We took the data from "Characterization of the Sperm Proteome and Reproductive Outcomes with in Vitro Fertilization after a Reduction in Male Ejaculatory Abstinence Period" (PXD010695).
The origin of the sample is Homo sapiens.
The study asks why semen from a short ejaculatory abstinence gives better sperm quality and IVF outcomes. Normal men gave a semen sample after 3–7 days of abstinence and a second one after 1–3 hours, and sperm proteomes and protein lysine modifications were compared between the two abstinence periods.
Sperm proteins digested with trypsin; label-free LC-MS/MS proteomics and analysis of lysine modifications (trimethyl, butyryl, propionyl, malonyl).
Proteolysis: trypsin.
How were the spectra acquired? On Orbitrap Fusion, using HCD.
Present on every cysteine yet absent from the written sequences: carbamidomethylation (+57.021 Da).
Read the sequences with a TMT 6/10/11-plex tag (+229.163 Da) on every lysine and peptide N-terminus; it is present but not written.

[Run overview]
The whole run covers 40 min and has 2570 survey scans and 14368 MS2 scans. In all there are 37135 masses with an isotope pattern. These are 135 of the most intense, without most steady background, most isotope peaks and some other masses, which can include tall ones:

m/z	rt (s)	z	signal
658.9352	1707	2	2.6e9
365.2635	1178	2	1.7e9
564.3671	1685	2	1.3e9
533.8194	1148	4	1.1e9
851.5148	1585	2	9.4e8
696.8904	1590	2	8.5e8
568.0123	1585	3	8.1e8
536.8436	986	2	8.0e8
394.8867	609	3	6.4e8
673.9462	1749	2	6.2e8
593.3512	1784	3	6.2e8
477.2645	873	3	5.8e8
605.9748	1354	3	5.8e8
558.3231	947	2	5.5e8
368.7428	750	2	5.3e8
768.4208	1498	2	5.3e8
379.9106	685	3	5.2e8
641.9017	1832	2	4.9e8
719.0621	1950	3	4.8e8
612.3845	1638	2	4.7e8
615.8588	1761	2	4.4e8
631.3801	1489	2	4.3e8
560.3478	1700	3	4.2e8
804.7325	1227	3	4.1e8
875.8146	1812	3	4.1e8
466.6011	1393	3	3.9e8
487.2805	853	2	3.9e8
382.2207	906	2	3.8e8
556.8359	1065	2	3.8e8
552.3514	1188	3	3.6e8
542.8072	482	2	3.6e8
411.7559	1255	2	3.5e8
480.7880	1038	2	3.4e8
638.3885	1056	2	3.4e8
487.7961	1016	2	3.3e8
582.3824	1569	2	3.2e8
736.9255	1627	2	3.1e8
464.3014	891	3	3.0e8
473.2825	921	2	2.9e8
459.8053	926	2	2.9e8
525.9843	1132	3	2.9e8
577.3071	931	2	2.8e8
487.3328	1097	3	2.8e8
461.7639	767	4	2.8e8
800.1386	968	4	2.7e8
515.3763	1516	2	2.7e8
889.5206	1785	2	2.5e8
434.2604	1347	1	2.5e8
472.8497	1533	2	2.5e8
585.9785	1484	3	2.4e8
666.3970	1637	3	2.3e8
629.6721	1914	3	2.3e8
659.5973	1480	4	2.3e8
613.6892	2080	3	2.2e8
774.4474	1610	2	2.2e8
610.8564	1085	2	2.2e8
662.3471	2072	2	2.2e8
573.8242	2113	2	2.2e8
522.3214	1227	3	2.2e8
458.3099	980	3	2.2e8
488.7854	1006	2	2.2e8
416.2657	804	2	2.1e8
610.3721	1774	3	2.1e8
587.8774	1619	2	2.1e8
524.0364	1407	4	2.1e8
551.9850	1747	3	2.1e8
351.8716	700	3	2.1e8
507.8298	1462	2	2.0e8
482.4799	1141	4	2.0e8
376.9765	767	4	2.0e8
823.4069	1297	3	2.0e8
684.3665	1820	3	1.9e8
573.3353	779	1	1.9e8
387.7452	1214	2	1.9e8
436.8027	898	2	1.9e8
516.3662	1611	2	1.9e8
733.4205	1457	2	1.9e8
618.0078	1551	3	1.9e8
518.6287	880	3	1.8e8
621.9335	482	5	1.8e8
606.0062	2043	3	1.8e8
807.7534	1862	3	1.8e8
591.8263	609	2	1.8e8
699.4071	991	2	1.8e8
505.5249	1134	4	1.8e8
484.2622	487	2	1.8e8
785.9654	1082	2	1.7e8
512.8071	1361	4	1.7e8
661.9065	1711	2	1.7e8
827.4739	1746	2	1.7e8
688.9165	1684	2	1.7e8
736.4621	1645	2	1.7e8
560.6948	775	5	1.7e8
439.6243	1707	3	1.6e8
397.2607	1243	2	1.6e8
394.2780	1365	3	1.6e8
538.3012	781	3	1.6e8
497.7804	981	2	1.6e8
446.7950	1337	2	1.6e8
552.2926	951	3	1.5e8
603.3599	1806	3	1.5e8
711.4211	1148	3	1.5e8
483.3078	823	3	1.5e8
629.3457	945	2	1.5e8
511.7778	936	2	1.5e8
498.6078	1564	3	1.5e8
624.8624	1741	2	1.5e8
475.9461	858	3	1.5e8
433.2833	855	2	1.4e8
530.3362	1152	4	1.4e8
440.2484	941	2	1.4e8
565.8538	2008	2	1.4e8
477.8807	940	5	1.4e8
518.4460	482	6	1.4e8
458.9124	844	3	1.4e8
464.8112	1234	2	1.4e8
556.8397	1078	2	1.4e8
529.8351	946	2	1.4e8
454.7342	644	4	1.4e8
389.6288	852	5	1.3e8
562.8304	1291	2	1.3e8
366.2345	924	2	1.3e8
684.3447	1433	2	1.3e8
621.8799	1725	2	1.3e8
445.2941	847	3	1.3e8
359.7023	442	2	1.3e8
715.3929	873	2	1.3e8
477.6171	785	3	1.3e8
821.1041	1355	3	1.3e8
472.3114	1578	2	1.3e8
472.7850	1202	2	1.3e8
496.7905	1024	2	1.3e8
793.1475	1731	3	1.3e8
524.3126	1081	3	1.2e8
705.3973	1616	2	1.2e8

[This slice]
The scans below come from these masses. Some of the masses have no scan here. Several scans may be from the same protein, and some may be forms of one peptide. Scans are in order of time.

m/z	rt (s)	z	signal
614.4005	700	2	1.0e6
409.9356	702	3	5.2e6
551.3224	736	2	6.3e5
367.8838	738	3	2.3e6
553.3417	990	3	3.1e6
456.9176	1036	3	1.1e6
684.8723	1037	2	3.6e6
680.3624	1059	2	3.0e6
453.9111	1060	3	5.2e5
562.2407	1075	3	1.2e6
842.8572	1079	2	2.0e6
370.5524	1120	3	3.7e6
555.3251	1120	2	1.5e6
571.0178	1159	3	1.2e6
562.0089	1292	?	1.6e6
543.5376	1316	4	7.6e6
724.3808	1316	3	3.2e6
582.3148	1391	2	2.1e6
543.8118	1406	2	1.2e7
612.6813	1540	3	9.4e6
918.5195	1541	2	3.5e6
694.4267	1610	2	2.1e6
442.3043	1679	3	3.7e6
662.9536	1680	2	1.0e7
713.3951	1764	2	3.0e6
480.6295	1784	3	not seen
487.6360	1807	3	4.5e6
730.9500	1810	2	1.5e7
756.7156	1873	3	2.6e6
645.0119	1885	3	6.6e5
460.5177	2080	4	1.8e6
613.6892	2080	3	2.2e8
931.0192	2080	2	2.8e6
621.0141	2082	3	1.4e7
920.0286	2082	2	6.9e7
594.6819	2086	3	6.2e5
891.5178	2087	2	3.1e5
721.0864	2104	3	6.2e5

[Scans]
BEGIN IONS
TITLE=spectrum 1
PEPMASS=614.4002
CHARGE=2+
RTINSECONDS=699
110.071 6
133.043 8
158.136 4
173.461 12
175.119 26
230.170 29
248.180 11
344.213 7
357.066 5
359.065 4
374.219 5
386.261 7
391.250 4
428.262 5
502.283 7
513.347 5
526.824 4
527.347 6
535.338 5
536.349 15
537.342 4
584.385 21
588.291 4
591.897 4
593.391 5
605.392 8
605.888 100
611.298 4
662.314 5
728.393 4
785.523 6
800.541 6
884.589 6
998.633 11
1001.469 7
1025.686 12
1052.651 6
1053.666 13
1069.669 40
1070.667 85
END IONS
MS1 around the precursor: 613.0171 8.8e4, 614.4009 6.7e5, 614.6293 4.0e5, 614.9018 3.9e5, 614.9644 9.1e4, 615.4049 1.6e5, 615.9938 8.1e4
Candidate sequences:
1. NVKGPVR: 98%
Protein: Small ribosomal subunit protein eS28 (RPS28, P62857)
Matched peaks: 175.119 [y1]; 230.170 [intact tag]; 344.213 [b1]; 428.262 [y4]; 527.347 [b6++]; 605.392 [precursor-H2O++]; 605.888 [precursor-NH3++]; 785.523 [y5]; 800.541 [b3]; 884.589 [y6]

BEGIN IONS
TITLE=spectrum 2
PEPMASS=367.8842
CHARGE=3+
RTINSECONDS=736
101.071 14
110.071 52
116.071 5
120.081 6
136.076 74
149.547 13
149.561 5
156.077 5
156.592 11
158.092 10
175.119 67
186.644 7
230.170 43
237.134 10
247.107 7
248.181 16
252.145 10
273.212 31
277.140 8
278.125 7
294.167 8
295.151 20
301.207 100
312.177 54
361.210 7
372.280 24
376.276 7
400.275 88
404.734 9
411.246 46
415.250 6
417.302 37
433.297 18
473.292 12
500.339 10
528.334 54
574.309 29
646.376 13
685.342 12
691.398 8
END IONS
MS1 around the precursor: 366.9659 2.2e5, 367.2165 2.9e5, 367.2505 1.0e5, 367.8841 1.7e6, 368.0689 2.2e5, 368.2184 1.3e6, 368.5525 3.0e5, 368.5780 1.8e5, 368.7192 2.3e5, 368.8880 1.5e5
Candidate sequences:
1. AVQYVHR: 99%
Protein: Cilia- and flagella-associated protein 70 (CFAP70, Q5T0N1)
Matched peaks: 101.071 [Imm-Q]; 110.071 [Imm-H]; 136.076 [Imm-Y]; 156.592 [y2++]; 158.092 [y1-NH3]; 175.119 [y1]; 230.170 [intact tag]; 237.134 [internal VH]; 273.212 [a1]; 294.167 [y2-H2O]; 295.151 [y2-NH3]; 301.207 [b1]; 312.177 [y2]; 372.280 [a2]; 400.275 [b2]; 411.246 [y3]; 500.339 [a3]; 528.334 [b3]; 574.309 [y4]; 685.342 [y5-NH3]; 691.398 [b4]

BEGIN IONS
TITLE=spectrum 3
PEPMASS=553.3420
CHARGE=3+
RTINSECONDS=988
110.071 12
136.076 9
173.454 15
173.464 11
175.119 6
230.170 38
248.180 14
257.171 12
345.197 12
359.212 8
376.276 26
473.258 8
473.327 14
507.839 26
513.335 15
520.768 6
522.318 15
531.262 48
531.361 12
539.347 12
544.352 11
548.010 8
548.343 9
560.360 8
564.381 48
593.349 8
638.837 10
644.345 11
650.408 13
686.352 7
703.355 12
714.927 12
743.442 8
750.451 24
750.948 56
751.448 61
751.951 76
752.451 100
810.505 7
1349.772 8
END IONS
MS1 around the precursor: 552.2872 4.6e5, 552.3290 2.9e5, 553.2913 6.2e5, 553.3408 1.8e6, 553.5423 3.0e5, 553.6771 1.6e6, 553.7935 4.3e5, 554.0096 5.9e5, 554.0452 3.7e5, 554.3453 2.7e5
Candidate sequences:
1. EGDIPKSPK: 99%
Protein: Thioredoxin domain-containing protein 2 (TXNDC2, Q86VQ3)
Matched peaks: 230.170 [intact tag]; 359.212 [b1]; 376.276 [y1]; 473.327 [y2]; 507.839 [y5++]; 531.262 [b3]; 560.360 [y3]; 564.381 [y6++]; 593.349 [b7++]; 644.345 [b4]; 650.408 [y8++]

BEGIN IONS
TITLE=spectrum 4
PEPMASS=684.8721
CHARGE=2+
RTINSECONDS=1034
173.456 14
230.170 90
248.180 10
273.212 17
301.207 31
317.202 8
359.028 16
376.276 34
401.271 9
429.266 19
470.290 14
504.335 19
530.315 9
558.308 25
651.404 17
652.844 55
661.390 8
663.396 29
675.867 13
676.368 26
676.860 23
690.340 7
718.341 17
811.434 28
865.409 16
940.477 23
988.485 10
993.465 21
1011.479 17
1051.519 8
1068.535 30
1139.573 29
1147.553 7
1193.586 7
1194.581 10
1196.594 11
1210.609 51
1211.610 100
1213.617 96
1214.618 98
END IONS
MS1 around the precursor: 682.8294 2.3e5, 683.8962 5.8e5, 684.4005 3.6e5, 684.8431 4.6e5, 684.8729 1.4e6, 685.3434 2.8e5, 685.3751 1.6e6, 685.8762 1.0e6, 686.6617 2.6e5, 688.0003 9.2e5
Candidate sequences:
1. AQECFQK: 99%
Protein: Cilia- and flagella-associated protein 70 (CFAP70, Q5T0N1)
Matched peaks: 230.170 [intact tag]; 273.212 [a1]; 301.207 [b1]; 376.276 [y1]; 401.271 [a2]; 429.266 [b2]; 504.335 [y2]; 530.315 [a3]; 558.308 [b3]; 651.404 [y3]; 675.867 [precursor-H2O++]; 690.340 [a4]; 718.341 [b4]; 811.434 [y4]; 865.409 [b5]; 940.477 [y5]; 993.465 [b6]; 1051.519 [y6-NH3]; 1068.535 [y6]

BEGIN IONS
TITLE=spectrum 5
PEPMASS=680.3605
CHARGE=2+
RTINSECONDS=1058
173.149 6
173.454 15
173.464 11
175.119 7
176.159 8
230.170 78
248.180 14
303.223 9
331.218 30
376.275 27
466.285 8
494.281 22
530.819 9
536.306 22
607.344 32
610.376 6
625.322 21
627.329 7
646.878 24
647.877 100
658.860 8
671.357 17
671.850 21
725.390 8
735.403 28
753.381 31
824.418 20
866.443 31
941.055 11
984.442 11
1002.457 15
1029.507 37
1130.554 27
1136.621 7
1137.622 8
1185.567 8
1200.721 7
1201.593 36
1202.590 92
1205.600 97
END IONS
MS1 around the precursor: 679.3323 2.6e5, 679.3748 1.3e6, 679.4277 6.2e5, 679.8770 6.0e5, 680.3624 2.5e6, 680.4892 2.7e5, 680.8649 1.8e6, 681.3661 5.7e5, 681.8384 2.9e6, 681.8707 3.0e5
Candidate sequences:
1. TYMQACK: 99%
Protein: Cilia- and flagella-associated protein 70 (CFAP70, Q5T0N1)
Matched peaks: 230.170 [intact tag]; 303.223 [a1]; 331.218 [b1]; 376.275 [y1]; 466.285 [a2]; 494.281 [b2]; 536.306 [y2]; 607.344 [y3]; 625.322 [b3]; 671.357 [precursor-H2O++]; 671.850 [precursor-NH3++]; 725.390 [a4]; 735.403 [y4]; 753.381 [b4]; 824.418 [b5]; 866.443 [y5]; 984.442 [b6]; 1029.507 [y6]

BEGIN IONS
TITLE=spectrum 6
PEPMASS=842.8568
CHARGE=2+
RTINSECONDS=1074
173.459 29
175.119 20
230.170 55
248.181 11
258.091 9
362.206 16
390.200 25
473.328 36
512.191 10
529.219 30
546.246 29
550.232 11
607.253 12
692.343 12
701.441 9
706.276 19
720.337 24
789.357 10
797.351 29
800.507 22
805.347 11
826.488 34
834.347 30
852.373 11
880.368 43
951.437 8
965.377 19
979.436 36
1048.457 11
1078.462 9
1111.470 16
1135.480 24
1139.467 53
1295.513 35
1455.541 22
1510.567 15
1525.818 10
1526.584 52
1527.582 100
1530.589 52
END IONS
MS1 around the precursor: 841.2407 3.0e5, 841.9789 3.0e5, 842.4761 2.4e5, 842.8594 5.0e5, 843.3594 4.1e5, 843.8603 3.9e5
Candidate sequences:
1. CCGLCVCPCNR: 99%
Protein: Synaptosomal-associated protein 23 (SNAP23, O00161)
Matched peaks: 175.119 [y1]; 230.170 [intact tag]; 258.091 [internal CP]; 362.206 [a1]; 390.200 [b1]; 529.219 [y4-NH3]; 546.246 [y4]; 550.232 [b2]; 607.253 [b3]; 692.343 [a4]; 706.276 [y5]; 720.337 [b4]; 805.347 [y6]; 834.347 [precursor-NH3++]; 852.373 [a5]; 880.368 [b5]; 951.437 [a6]; 965.377 [y7]; 979.436 [b6]; 1078.462 [y8]; 1111.470 [a7]; 1135.480 [y9]; 1139.467 [b7]; 1295.513 [y10]

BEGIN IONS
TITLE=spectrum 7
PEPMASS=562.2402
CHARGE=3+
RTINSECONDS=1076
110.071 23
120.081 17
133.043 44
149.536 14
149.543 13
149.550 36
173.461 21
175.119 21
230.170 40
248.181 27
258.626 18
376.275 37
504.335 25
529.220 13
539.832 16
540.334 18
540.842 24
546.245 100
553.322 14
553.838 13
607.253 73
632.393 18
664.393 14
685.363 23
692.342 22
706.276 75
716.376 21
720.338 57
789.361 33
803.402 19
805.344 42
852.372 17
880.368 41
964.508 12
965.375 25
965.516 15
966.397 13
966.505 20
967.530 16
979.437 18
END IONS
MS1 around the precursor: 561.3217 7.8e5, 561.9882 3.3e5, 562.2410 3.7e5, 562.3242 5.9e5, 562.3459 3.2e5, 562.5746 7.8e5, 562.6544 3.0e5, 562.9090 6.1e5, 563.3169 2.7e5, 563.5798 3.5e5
Same neutral mass as scan 6, at another charge and at about the same time. Shared peaks include that scan's b4, b5, b6, y1, y4, y5, y6 and y7.
Candidate sequences:
1. CCGLCVCPCNR: 99%
Protein: Synaptosomal-associated protein 23 (SNAP23, O00161)
Matched peaks: 133.043 [Imm-C(cam)]; 175.119 [y1]; 230.170 [intact tag]; 529.220 [y4-NH3]; 546.245 [y4]; 607.253 [b3]; 692.342 [a4]; 706.276 [y5]; 720.338 [b4]; 805.344 [y6]; 852.372 [a5]; 880.368 [b5]; 965.375 [y7]; 979.437 [b6]

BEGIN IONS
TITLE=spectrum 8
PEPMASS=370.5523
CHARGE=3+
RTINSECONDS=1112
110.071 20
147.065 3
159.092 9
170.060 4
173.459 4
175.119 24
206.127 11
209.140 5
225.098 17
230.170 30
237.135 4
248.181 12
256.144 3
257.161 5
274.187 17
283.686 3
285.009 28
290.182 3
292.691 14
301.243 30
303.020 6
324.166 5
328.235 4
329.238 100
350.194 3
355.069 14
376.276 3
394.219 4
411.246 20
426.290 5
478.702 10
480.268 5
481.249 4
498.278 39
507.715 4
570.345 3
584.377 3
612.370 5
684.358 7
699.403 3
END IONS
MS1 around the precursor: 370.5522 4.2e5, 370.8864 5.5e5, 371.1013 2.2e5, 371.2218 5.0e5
Candidate sequences:
1. VPWSHVR: 99%
Protein: Probable aminopeptidase NPEPL1 (NPEPL1, Q8NDH3)
Matched peaks: 110.071 [Imm-H]; 159.092 [Imm-W]; 175.119 [y1]; 206.127 [y3++]; 209.140 [internal HV-CO]; 225.098 [internal SH]; 230.170 [intact tag]; 237.135 [internal HV]; 257.161 [y2-NH3]; 274.187 [y2]; 301.243 [a1]; 324.166 [internal SHV]; 329.238 [b1]; 394.219 [y3-NH3]; 411.246 [y3]; 426.290 [b2]; 480.268 [y4-H2O]; 481.249 [y4-NH3]; 498.278 [y4]; 584.377 [a3]; 612.370 [b3]; 684.358 [y5]; 699.403 [b4]

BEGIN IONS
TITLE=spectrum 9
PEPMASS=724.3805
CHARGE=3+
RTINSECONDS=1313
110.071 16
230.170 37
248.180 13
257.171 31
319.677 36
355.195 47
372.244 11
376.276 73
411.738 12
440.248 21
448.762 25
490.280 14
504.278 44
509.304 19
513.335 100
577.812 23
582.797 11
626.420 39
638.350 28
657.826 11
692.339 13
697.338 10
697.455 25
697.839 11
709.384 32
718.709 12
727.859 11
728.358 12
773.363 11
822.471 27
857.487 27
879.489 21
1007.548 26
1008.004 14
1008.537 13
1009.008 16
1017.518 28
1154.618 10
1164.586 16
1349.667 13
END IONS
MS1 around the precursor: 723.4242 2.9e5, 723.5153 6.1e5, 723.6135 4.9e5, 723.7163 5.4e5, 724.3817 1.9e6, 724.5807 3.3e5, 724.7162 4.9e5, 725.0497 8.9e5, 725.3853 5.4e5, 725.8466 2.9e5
Candidate sequences:
1. AAHEALGQFCCALHK: 99%
Protein: Importin-4 (IPO4, Q8TEX9)
Matched peaks: 110.071 [Imm-H]; 230.170 [intact tag]; 257.171 [y2++]; 319.677 [b4++]; 355.195 [b5++]; 372.244 [b2]; 376.276 [y1]; 411.738 [b6++]; 440.248 [b7++]; 504.278 [b8++]; 509.304 [b3]; 513.335 [y2]; 577.812 [b9++]; 582.797 [y7++]; 626.420 [y3]; 638.350 [b4]; 657.826 [b10++]; 697.455 [y4]; 709.384 [b5]; 718.709 [precursor-NH3+++]; 773.363 [b12++]; 822.471 [b6]; 857.487 [y5]; 879.489 [b7]; 1007.548 [b8]; 1017.518 [y6]; 1154.618 [b9]; 1164.586 [y7]; 1349.667 [y9]

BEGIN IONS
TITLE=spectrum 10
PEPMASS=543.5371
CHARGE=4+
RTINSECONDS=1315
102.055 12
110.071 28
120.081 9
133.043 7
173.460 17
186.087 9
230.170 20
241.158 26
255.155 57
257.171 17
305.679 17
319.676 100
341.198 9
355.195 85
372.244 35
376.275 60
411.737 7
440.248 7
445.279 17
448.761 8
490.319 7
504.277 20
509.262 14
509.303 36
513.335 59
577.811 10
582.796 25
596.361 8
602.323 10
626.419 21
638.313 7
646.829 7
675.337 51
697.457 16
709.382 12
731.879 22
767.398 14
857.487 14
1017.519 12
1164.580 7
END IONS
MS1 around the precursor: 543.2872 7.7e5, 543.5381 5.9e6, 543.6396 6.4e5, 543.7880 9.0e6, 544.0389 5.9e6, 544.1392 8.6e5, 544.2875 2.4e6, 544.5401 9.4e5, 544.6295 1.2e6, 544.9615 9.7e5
The same neutral mass as scan 9, in a different charge state and at about the same time. The peaks in common include scan 9's y2, y2++, y3, y4, y5, y6, y7 and y7++.
Candidate sequences:
1. AAHEALGQFCCALHK: 99%
Protein: Importin-4 (IPO4, Q8TEX9)
Matched peaks: 102.055 [Imm-E]; 110.071 [Imm-H]; 120.081 [Imm-F]; 133.043 [Imm-C(cam)]; 186.087 [internal GQ]; 230.170 [intact tag]; 255.155 [b3++]; 257.171 [y2++]; 319.676 [b4++]; 355.195 [b5++]; 372.244 [b2]; 376.275 [y1]; 411.737 [b6++]; 440.248 [b7++]; 504.277 [b8++]; 509.262 [y6++]; 509.303 [b3]; 513.335 [y2]; 577.811 [b9++]; 582.796 [y7++]; 626.419 [y3]; 638.313 [y8-NH3++]; 646.829 [y8++]; 675.337 [y9++]; 697.457 [y4]; 709.382 [b5]; 731.879 [y10++]; 767.398 [y11++]; 857.487 [y5]; 1017.519 [y6]; 1164.580 [y7]

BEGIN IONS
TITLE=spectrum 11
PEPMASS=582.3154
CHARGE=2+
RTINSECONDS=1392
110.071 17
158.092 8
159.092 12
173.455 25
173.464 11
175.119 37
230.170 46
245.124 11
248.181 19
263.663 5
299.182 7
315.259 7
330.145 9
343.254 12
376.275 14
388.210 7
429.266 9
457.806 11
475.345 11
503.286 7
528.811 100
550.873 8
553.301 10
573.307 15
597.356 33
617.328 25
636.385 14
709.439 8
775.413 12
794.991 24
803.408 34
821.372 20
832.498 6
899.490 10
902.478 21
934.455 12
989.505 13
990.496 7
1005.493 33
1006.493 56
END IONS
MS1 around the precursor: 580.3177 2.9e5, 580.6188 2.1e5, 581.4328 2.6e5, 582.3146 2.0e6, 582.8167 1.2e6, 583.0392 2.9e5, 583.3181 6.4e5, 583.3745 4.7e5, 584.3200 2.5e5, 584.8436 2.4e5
Candidate sequences:
1. LCNWVSR: 99%
Protein: Eukaryotic translation initiation factor 4 gamma 3 (EIF4G3, O43432)
Matched peaks: 158.092 [y1-NH3]; 159.092 [Imm-W]; 175.119 [y1]; 230.170 [intact tag]; 245.124 [y2-NH3]; 315.259 [a1]; 343.254 [b1]; 503.286 [b2]; 573.307 [precursor-H2O++]; 617.328 [b3]; 775.413 [a4]; 803.408 [b4]; 821.372 [y6]; 902.478 [b5]; 989.505 [b6]

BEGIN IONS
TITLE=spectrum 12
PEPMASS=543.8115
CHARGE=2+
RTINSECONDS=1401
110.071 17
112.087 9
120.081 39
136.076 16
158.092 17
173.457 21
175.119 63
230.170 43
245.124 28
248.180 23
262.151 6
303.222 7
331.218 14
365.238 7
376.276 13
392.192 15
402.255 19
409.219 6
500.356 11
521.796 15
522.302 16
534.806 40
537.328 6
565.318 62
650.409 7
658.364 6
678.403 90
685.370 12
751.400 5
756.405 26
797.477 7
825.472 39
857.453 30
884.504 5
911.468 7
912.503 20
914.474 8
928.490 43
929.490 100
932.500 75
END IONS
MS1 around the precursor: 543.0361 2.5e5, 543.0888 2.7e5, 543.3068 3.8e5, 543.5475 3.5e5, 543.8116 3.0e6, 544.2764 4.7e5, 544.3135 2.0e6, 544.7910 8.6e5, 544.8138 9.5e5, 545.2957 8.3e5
Candidate sequences:
1. TAYLFSR: 99%
Protein: Exportin-T (XPOT, O43592)
Matched peaks: 112.087 [Imm-R-NH3]; 120.081 [Imm-F]; 136.076 [Imm-Y]; 158.092 [y1-NH3]; 175.119 [y1]; 230.170 [intact tag]; 245.124 [y2-NH3]; 262.151 [y2]; 303.222 [a1]; 331.218 [b1]; 392.192 [y3-NH3]; 402.255 [b2]; 409.219 [y3]; 522.302 [y4]; 534.806 [precursor-H2O++]; 537.328 [a3]; 565.318 [b3]; 650.409 [a4]; 678.403 [b4]; 685.370 [y5]; 756.405 [y6]; 797.477 [a5]; 825.472 [b5]; 884.504 [a6]; 912.503 [b6]

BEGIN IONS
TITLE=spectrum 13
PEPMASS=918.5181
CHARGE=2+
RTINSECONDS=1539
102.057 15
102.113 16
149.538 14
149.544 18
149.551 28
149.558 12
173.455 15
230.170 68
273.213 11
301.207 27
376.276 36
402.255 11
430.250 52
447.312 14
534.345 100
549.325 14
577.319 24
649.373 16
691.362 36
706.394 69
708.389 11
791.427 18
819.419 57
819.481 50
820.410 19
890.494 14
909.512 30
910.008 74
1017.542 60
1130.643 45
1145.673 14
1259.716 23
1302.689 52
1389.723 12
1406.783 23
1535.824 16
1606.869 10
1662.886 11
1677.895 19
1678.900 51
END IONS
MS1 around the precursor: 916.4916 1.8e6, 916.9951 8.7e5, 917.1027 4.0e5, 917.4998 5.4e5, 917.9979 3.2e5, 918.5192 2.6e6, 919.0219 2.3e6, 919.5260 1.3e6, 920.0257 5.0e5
Candidate sequences:
1. AEFNQVVLGDSAK: 99%
Protein: Cilia- and flagella-associated protein 70 (CFAP70, Q5T0N1)
Matched peaks: 230.170 [intact tag]; 273.213 [a1]; 301.207 [b1]; 376.276 [y1]; 402.255 [a2]; 430.250 [b2]; 447.312 [y2]; 534.345 [y3]; 549.325 [a3]; 577.319 [b3]; 649.373 [y4]; 691.362 [b4]; 706.394 [y5]; 791.427 [a5]; 819.419 [b5]; 819.481 [y6]; 909.512 [precursor-H2O++]; 910.008 [precursor-NH3++]; 1130.643 [b8]; 1145.673 [y9]; 1259.716 [y10]; 1302.689 [b10]; 1389.723 [b11]; 1406.783 [y11]; 1535.824 [y12]

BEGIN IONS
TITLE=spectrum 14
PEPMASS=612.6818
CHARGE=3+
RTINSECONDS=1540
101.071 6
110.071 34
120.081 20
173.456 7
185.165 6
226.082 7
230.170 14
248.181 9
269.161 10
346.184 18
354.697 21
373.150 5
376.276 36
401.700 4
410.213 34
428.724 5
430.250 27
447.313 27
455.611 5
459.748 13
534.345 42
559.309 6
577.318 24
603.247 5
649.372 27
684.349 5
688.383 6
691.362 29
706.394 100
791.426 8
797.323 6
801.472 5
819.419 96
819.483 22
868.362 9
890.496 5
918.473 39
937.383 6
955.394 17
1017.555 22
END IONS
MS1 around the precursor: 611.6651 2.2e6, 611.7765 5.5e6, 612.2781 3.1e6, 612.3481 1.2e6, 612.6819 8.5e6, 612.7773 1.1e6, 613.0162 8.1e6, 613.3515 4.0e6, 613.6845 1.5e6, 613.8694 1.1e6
Same neutral mass as scan 13, in a different charge state and at about the same time. The peaks in common include that scan's b4, b5, y1, y2, y3, y4, y5 and y6.
Candidate sequences:
1. AEFNQVVLGDSAK: 99%
Protein: Cilia- and flagella-associated protein 70 (CFAP70, Q5T0N1)
Matched peaks: 101.071 [Imm-Q]; 120.081 [Imm-F]; 230.170 [intact tag]; 376.276 [y1]; 430.250 [b2]; 447.313 [y2]; 534.345 [y3]; 559.309 [b3-H2O]; 577.318 [b3]; 649.372 [y4]; 688.383 [y5-H2O]; 691.362 [b4]; 706.394 [y5]; 791.426 [a5]; 801.472 [y6-H2O]; 819.419 [b5]; 819.483 [y6]; 1017.555 [b7]

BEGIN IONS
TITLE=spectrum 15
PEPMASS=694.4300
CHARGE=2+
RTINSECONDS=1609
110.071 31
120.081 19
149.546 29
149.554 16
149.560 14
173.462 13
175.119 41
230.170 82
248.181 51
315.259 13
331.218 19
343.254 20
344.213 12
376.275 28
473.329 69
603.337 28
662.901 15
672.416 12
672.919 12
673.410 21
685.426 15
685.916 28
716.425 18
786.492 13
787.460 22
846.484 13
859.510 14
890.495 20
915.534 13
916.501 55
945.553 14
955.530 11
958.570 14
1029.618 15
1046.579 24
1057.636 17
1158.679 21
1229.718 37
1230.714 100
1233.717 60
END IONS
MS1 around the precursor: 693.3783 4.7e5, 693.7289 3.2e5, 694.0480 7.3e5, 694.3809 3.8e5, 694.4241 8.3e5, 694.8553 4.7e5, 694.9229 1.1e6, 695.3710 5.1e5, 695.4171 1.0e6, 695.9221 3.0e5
Candidate sequences:
1. TVQTSLLGLAR: 99%
Protein: Neurobeachin-like protein 2 (NBEAL2, Q6ZNJ1)
Matched peaks: 175.119 [y1]; 230.170 [intact tag]; 331.218 [b1]; 685.426 [precursor-H2O++]; 685.916 [precursor-NH3++]; 859.510 [b6]; 958.570 [y9]; 1029.618 [b8]; 1057.636 [y10]

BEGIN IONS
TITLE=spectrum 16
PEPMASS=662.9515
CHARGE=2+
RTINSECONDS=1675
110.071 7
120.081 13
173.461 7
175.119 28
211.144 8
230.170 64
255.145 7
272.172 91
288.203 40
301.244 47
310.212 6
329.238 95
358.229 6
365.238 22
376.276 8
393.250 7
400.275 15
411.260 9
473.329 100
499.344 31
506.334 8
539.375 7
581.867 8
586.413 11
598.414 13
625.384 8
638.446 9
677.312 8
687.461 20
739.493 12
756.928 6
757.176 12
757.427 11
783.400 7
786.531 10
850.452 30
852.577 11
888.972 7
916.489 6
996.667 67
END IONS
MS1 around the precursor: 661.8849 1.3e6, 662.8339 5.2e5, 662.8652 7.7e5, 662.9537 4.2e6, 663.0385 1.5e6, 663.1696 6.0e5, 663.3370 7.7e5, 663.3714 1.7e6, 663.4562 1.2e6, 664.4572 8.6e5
Candidate sequences:
1. VPLVTIPK: 99%
Protein: Cilia- and flagella-associated protein 70 (CFAP70, Q5T0N1)
Matched peaks: 211.144 [internal PL]; 230.170 [intact tag]; 301.244 [a1]; 310.212 [internal PLV]; 329.238 [b1]; 376.276 [y1]; 411.260 [internal PLVT]; 473.329 [y2]; 539.375 [b3]; 586.413 [y3]; 638.446 [b4]; 687.461 [y4]; 739.493 [b5]; 786.531 [y5]; 852.577 [b6]; 996.667 [y7]

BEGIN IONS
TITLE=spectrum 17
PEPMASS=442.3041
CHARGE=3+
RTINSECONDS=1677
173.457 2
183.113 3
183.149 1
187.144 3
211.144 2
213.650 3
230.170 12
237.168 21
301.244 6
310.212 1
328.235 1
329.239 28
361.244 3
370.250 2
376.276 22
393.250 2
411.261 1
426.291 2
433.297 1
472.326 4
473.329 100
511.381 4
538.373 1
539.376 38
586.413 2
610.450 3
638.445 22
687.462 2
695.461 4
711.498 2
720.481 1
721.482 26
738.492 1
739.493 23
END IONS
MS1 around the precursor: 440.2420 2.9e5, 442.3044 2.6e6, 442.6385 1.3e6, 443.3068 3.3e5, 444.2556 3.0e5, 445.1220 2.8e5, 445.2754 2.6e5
The same neutral mass as scan 16, at another charge and at about the same time. The peaks in common include scan 16's b1, b3, b4, b5, y1, y2, y3 and y4.
Candidate sequences:
1. VPLVTIPK: 99%
Protein: Cilia- and flagella-associated protein 70 (CFAP70, Q5T0N1)
Matched peaks: 183.149 [internal PL-CO]; 211.144 [internal PL]; 230.170 [intact tag]; 237.168 [y2++]; 301.244 [a1]; 310.212 [internal PLV]; 329.239 [b1]; 376.276 [y1]; 411.261 [internal PLVT]; 426.291 [b2]; 473.329 [y2]; 511.381 [a3]; 539.376 [b3]; 586.413 [y3]; 610.450 [a4]; 638.445 [b4]; 687.462 [y4]; 711.498 [a5]; 721.482 [b5-H2O]; 739.493 [b5]

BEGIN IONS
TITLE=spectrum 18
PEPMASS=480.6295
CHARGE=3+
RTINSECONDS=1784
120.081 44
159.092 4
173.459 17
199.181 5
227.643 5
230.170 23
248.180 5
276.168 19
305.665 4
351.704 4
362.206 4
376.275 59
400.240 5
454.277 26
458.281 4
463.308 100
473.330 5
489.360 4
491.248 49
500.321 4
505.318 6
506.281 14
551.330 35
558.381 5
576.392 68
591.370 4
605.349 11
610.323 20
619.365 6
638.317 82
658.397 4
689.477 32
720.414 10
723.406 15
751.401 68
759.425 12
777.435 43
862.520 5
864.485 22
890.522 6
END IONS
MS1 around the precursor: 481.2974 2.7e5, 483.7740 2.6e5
Candidate sequences:
1. TCFIILSK: 99%
Protein: Exportin-T (XPOT, O43592)
Matched peaks: 120.081 [Imm-F]; 230.170 [intact tag]; 376.275 [y1]; 463.308 [y2]; 491.248 [b2]; 558.381 [y3-H2O]; 576.392 [y3]; 610.323 [a3]; 638.317 [b3]; 689.477 [y4]; 723.406 [a4]; 751.401 [b4]; 864.485 [b5]

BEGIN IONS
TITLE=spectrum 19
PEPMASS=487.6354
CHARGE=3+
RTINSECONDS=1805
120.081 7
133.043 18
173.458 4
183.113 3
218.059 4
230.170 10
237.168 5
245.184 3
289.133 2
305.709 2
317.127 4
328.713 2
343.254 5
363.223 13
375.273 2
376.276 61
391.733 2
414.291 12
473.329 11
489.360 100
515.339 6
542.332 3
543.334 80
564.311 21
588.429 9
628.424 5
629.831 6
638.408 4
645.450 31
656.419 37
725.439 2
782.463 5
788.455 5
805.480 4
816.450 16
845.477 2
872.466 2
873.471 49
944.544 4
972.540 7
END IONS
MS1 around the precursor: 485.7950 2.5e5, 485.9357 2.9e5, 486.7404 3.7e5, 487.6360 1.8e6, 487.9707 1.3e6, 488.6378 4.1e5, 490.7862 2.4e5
Candidate sequences:
1. LAELCGVLK: 99%
Protein: Importin-4 (IPO4, Q8TEX9)
Matched peaks: 133.043 [Imm-C(cam)]; 218.059 [internal CG]; 230.170 [intact tag]; 245.184 [y2++]; 317.127 [internal CGV]; 343.254 [b1]; 376.276 [y1]; 414.291 [b2]; 489.360 [y2]; 515.339 [a3]; 543.334 [b3]; 588.429 [y3]; 628.424 [y4-NH3]; 638.408 [b4-H2O]; 645.450 [y4]; 656.419 [b4]; 788.455 [y5-NH3]; 805.480 [y5]; 816.450 [b5]; 845.477 [a6]; 873.471 [b6]; 944.544 [a7]; 972.540 [b7]

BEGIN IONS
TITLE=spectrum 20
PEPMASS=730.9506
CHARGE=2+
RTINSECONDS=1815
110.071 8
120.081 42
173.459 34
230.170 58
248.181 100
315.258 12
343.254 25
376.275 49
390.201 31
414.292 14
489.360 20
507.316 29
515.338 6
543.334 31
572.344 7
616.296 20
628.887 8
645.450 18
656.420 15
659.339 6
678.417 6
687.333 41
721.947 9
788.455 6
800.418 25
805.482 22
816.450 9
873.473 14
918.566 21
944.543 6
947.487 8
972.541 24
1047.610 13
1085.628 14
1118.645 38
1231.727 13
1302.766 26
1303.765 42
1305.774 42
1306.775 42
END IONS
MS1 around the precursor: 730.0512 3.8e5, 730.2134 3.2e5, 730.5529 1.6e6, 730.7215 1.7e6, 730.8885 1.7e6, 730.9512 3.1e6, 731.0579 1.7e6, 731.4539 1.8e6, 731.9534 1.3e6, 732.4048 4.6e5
Same neutral mass as scan 19, in a different charge state and at about the same time. Shared peaks include scan 19's b4, b5, b6, b7, y1, y2, y4 and y5.
Candidate sequences:
1. LAELCGVLK: 99%
Protein: Importin-4 (IPO4, Q8TEX9)
Matched peaks: 230.170 [intact tag]; 315.258 [a1]; 343.254 [b1]; 376.275 [y1]; 414.292 [b2]; 489.360 [y2]; 515.338 [a3]; 543.334 [b3]; 645.450 [y4]; 656.420 [b4]; 721.947 [precursor-H2O++]; 788.455 [y5-NH3]; 805.482 [y5]; 816.450 [b5]; 873.473 [b6]; 918.566 [y6]; 944.543 [a7]; 972.541 [b7]; 1047.610 [y7]; 1085.628 [b8]; 1118.645 [y8]

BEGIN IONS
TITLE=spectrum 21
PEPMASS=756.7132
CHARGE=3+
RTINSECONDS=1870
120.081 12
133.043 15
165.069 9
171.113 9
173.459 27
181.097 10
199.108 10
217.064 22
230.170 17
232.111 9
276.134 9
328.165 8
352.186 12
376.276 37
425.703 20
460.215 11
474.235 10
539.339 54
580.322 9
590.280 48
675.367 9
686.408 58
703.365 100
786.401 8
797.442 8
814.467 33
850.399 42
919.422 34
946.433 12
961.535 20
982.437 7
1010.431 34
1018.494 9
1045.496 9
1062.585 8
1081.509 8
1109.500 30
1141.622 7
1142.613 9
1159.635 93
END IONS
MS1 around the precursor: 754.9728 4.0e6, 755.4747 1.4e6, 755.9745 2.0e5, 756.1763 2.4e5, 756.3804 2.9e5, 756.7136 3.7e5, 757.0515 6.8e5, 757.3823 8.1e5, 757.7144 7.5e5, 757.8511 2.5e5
Candidate sequences:
1. ECAIM[Oxidation]CVPTFQFYK: 99%
Protein: Thioredoxin domain-containing protein 2 (TXNDC2, Q86VQ3)
Matched peaks: 120.081 [Imm-F]; 133.043 [Imm-C(cam)]; 171.113 [internal PT-CO]; 181.097 [internal PT-H2O]; 199.108 [internal PT]; 230.170 [intact tag]; 276.134 [internal FQ]; 376.276 [y1]; 474.235 [internal PTFQ]; 539.339 [y2]; 580.322 [y7++]; 590.280 [b3]; 675.367 [a4]; 686.408 [y3]; 703.365 [b4]; 786.401 [b5-CH4SO]; 797.442 [y4-NH3]; 814.467 [y4]; 850.399 [b5]; 946.433 [b6-CH4SO]; 961.535 [y5]; 982.437 [a6]; 1010.431 [b6]; 1045.496 [b7-CH4SO]; 1062.585 [y6]; 1081.509 [a7]; 1109.500 [b7]; 1141.622 [y7-H2O]; 1142.613 [y7-NH3]; 1159.635 [y7]

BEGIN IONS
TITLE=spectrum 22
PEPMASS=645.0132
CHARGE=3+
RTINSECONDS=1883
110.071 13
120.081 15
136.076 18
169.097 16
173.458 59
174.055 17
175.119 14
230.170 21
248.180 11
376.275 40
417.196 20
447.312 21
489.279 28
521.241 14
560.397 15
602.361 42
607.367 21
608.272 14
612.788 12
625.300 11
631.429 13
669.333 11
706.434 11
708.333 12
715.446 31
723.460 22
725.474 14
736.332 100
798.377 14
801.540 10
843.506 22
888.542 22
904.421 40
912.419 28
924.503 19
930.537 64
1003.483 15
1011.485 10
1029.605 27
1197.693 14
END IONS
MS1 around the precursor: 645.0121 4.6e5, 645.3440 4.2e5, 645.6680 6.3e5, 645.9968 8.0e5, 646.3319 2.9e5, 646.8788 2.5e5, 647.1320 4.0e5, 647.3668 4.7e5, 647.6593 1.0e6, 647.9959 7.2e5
Candidate sequences:
1. MCSQPAVSQLLSNIR: 99%
Protein: Ubiquitin conjugation factor E4 B (UBE4B, O95155)
Matched peaks: 169.097 [internal PA]; 175.119 [y1]; 230.170 [intact tag]; 489.279 [y4]; 521.241 [b2]; 602.361 [y5]; 608.272 [b3]; 708.333 [a4]; 715.446 [y6]; 736.332 [b4]; 843.506 [y7]; 904.421 [b6]; 930.537 [y8]; 1003.483 [b7]; 1029.605 [y9]; 1197.693 [y11]

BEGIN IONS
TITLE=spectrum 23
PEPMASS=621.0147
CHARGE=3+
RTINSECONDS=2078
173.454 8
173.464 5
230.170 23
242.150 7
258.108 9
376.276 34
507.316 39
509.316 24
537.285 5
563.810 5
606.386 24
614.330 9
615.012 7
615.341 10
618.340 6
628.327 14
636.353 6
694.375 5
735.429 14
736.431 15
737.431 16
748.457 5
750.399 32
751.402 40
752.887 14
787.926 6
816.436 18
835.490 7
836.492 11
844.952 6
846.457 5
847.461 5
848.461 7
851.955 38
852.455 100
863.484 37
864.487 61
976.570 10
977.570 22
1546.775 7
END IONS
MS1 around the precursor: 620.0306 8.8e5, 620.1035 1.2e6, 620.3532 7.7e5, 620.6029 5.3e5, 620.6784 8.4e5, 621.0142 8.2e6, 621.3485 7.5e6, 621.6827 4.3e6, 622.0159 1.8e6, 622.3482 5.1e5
Candidate sequences:
1. GYSVGGLLQEVMK and a sodium ion in place of a proton (+21.982 Da), position not fixed by the fragments: 90%
Protein: A-kinase anchor protein 4 (AKAP4, Q5JQC9)
Matched peaks: 230.170 [intact tag]; 376.276 [y1]; 507.316 [y2]; 537.285 [b3]; 606.386 [y3]; 615.012 [precursor-H2O+++]; 615.341 [precursor-NH3+++]; 618.340 [b4-H2O]; 636.353 [b4]; 750.399 [b6]; 787.926 [y12++]; 835.490 [a7]; 863.484 [b7]; 976.570 [b8]

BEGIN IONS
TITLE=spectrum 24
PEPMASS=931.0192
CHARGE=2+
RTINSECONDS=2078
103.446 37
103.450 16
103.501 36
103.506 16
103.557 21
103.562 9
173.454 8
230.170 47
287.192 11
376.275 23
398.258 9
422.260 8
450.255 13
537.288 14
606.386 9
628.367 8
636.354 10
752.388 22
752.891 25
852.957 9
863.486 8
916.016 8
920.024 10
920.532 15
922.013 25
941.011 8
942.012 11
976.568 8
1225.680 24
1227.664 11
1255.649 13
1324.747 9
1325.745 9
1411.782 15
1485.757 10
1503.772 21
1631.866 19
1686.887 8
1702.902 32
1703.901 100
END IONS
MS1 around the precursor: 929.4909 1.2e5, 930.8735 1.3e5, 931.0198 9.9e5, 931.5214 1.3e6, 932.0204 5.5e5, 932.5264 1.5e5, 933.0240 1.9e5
The same neutral mass as scan 23, at another charge and at about the same time. The peaks in common include scan 23's b3, b4, b7, b8, y1 and y3.
Candidate sequences:
1. GYSVGGLLQEVMK with a sodium ion in place of a proton (+21.982 Da) (unlocalised): 90%
Protein: A-kinase anchor protein 4 (AKAP4, Q5JQC9)
Matched peaks: 230.170 [intact tag]; 287.192 [b1]; 376.275 [y1]; 422.260 [a2]; 450.255 [b2]; 537.288 [b3]; 606.386 [y3]; 636.354 [b4]; 863.486 [b7]; 922.013 [precursor-H2O++]; 976.568 [b8]; 1225.680 [y9]; 1255.649 [b10]; 1324.747 [y10]; 1325.745 [y10 13C]; 1411.782 [y11]; 1485.757 [b12]

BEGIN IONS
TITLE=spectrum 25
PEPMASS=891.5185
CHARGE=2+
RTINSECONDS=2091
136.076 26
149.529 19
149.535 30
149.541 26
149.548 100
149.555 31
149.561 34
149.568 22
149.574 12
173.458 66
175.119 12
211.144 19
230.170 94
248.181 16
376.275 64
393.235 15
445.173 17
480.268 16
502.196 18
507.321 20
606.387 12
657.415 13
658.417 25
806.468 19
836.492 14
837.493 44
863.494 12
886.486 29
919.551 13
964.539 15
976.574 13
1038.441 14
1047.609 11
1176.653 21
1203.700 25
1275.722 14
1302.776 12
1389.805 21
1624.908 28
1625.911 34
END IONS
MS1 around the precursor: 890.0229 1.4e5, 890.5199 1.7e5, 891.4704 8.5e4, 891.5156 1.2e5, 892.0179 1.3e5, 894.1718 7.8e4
Relative to scan 23, the neutral mass is about 79.00 Da lighter. Recurring here: that scan's y1, y2 and y3.
Candidate sequences:
1. YSVGGLLQEVMK: 99%
Protein: A-kinase anchor protein 4 (AKAP4, Q5JQC9)
Matched peaks: 136.076 [Imm-Y]; 230.170 [intact tag]; 376.275 [y1]; 393.235 [b1]; 480.268 [b2]; 507.321 [y2]; 606.387 [y3]; 806.468 [b6]; 863.494 [y5]; 919.551 [b7]; 976.574 [y6]; 1047.609 [b8]; 1176.653 [b9]; 1203.700 [y9]; 1275.722 [b10]; 1302.776 [y10]; 1389.805 [y11]

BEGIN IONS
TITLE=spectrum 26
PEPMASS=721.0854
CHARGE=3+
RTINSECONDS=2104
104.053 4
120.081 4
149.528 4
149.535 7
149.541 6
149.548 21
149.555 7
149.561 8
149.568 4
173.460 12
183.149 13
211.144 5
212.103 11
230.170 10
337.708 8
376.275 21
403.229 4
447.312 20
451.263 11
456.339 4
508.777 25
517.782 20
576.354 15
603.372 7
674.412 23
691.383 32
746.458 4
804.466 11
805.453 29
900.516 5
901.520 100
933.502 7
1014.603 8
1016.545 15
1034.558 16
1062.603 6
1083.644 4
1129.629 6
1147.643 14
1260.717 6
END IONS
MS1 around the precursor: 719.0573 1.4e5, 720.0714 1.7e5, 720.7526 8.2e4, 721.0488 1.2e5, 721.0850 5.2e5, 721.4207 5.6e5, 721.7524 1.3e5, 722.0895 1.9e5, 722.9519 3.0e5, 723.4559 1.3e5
Candidate sequences:
1. LIM[Oxidation]AMQTLIPIDEAK: 99%
Protein: Importin-4 (IPO4, Q8TEX9)
Matched peaks: 104.053 [Imm-M]; 183.149 [internal IP-CO]; 211.144 [internal IP]; 230.170 [intact tag]; 376.275 [y1]; 447.312 [y2]; 451.263 [y6++]; 456.339 [b2]; 576.354 [y3]; 603.372 [b3]; 674.412 [b4]; 691.383 [y4]; 804.466 [y5]; 805.453 [b5]; 901.520 [y6]; 933.502 [b6]; 1014.603 [y7]; 1016.545 [b7-H2O]; 1034.558 [b7]; 1083.644 [b8-CH4SO]; 1129.629 [b8-H2O]; 1147.643 [b8]; 1260.717 [b9]

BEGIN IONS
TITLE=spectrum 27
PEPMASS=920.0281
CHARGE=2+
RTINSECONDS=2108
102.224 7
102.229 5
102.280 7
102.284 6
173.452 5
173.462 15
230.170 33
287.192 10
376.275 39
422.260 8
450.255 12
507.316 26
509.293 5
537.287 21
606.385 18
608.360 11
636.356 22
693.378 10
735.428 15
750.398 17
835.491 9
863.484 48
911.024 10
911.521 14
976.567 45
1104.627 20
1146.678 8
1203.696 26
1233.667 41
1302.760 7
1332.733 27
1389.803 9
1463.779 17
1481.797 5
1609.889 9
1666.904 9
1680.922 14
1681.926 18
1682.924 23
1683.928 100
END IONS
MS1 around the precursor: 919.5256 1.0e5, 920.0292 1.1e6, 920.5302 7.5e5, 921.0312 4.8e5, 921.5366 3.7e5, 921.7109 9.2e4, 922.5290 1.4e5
Compared with scan 23, this peptide measures about 21.98 Da lighter. Shared peaks include that scan's b3, b4, b6, b7, b8, y1, y2 and y3.
Candidate sequences:
1. GYSVGGLLQEVMK: 99%
Protein: A-kinase anchor protein 4 (AKAP4, Q5JQC9)
Matched peaks: 230.170 [intact tag]; 287.192 [b1]; 376.275 [y1]; 422.260 [a2]; 450.255 [b2]; 507.316 [y2]; 509.293 [a3]; 537.287 [b3]; 606.385 [y3]; 608.360 [a4]; 636.356 [b4]; 693.378 [b5]; 735.428 [y4]; 750.398 [b6]; 835.491 [a7]; 863.484 [b7]; 911.024 [precursor-H2O++]; 911.521 [precursor-NH3++]; 976.567 [b8]; 1104.627 [b9]; 1146.678 [y8]; 1203.696 [y9]; 1233.667 [b10]; 1302.760 [y10]; 1332.733 [b11]; 1389.803 [y11]; 1463.779 [b12]

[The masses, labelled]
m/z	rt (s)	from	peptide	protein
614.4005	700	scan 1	NVKGPVR	RPS28
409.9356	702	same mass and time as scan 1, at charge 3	NVKGPVR	RPS28
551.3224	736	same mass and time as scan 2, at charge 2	AVQYVHR	CFAP70
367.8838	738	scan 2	AVQYVHR	CFAP70
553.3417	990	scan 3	EGDIPKSPK	TXNDC2
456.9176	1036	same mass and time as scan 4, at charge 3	AQECFQK	CFAP70
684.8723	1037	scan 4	AQECFQK	CFAP70
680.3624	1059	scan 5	TYMQACK	CFAP70
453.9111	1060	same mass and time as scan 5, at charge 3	TYMQACK	CFAP70
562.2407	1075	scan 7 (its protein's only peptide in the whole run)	CCGLCVCPCNR	SNAP23 (rests on one peptide)
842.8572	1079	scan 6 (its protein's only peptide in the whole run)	CCGLCVCPCNR	SNAP23 (rests on one peptide)
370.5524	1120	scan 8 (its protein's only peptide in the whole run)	VPWSHVR	NPEPL1 (rests on one peptide)
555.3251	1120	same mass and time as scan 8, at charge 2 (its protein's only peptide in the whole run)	VPWSHVR	NPEPL1 (rests on one peptide)
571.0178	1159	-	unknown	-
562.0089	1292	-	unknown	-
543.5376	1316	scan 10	AAHEALGQFCCALHK	IPO4
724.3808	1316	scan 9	AAHEALGQFCCALHK	IPO4
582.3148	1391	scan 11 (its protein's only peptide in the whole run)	LCNWVSR	EIF4G3 (rests on one peptide)
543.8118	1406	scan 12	TAYLFSR	XPOT
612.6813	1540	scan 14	AEFNQVVLGDSAK	CFAP70
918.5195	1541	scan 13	AEFNQVVLGDSAK	CFAP70
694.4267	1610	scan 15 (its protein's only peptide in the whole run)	TVQTSLLGLAR	NBEAL2 (rests on one peptide)
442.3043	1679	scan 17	VPLVTIPK	CFAP70
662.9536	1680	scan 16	VPLVTIPK	CFAP70
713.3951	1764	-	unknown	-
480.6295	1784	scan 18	TCFIILSK	XPOT
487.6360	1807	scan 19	LAELCGVLK	IPO4
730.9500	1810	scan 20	LAELCGVLK	IPO4
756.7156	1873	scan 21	ECAIM[Oxidation]CVPTFQFYK	TXNDC2
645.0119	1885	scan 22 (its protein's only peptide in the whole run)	MCSQPAVSQLLSNIR	UBE4B (rests on one peptide)
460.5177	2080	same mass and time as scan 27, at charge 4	GYSVGGLLQEVMK	AKAP4
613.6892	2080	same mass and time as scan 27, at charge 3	GYSVGGLLQEVMK	AKAP4
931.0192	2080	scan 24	GYSVGGLLQEVMK + a sodium ion in place of a proton (+21.982 Da) (site open)	AKAP4
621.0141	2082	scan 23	GYSVGGLLQEVMK plus a sodium ion in place of a proton (+21.982 Da), site not determined	AKAP4
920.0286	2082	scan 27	GYSVGGLLQEVMK	AKAP4
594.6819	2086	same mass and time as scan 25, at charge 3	YSVGGLLQEVMK	AKAP4
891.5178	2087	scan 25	YSVGGLLQEVMK	AKAP4
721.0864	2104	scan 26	LIM[Oxidation]AMQTLIPIDEAK	IPO4

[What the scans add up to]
- Scans 2, 4, 5, 13, 14, 16 and 17: 5 peptides of Cilia- and flagella-associated protein 70 (CFAP70, Q5T0N1). These scans cover residues 35-47, 314-321, 688-694, 908-914 and 1022-1028 of its 1121 residues.
- Scans 3 and 21: 2 peptides of Thioredoxin domain-containing protein 2 (TXNDC2, Q86VQ3). These scans cover residues 371-379 and 516-529 of its 553 residues.
- Scans 9, 10, 19, 20 and 26: 3 peptides of Importin-4 (IPO4, Q8TEX9). These scans cover residues 206-220, 716-730 and 793-801 of its 1081 residues.
- Scans 12 and 18: 2 peptides of Exportin-T (XPOT, O43592). These scans cover residues 544-550 and 844-851 of its 962 residues.
- Scans 23, 24, 25 and 27: 2 peptides of A-kinase anchor protein 4 (AKAP4, Q5JQC9). These scans cover residues 815-827 of its 854 residues.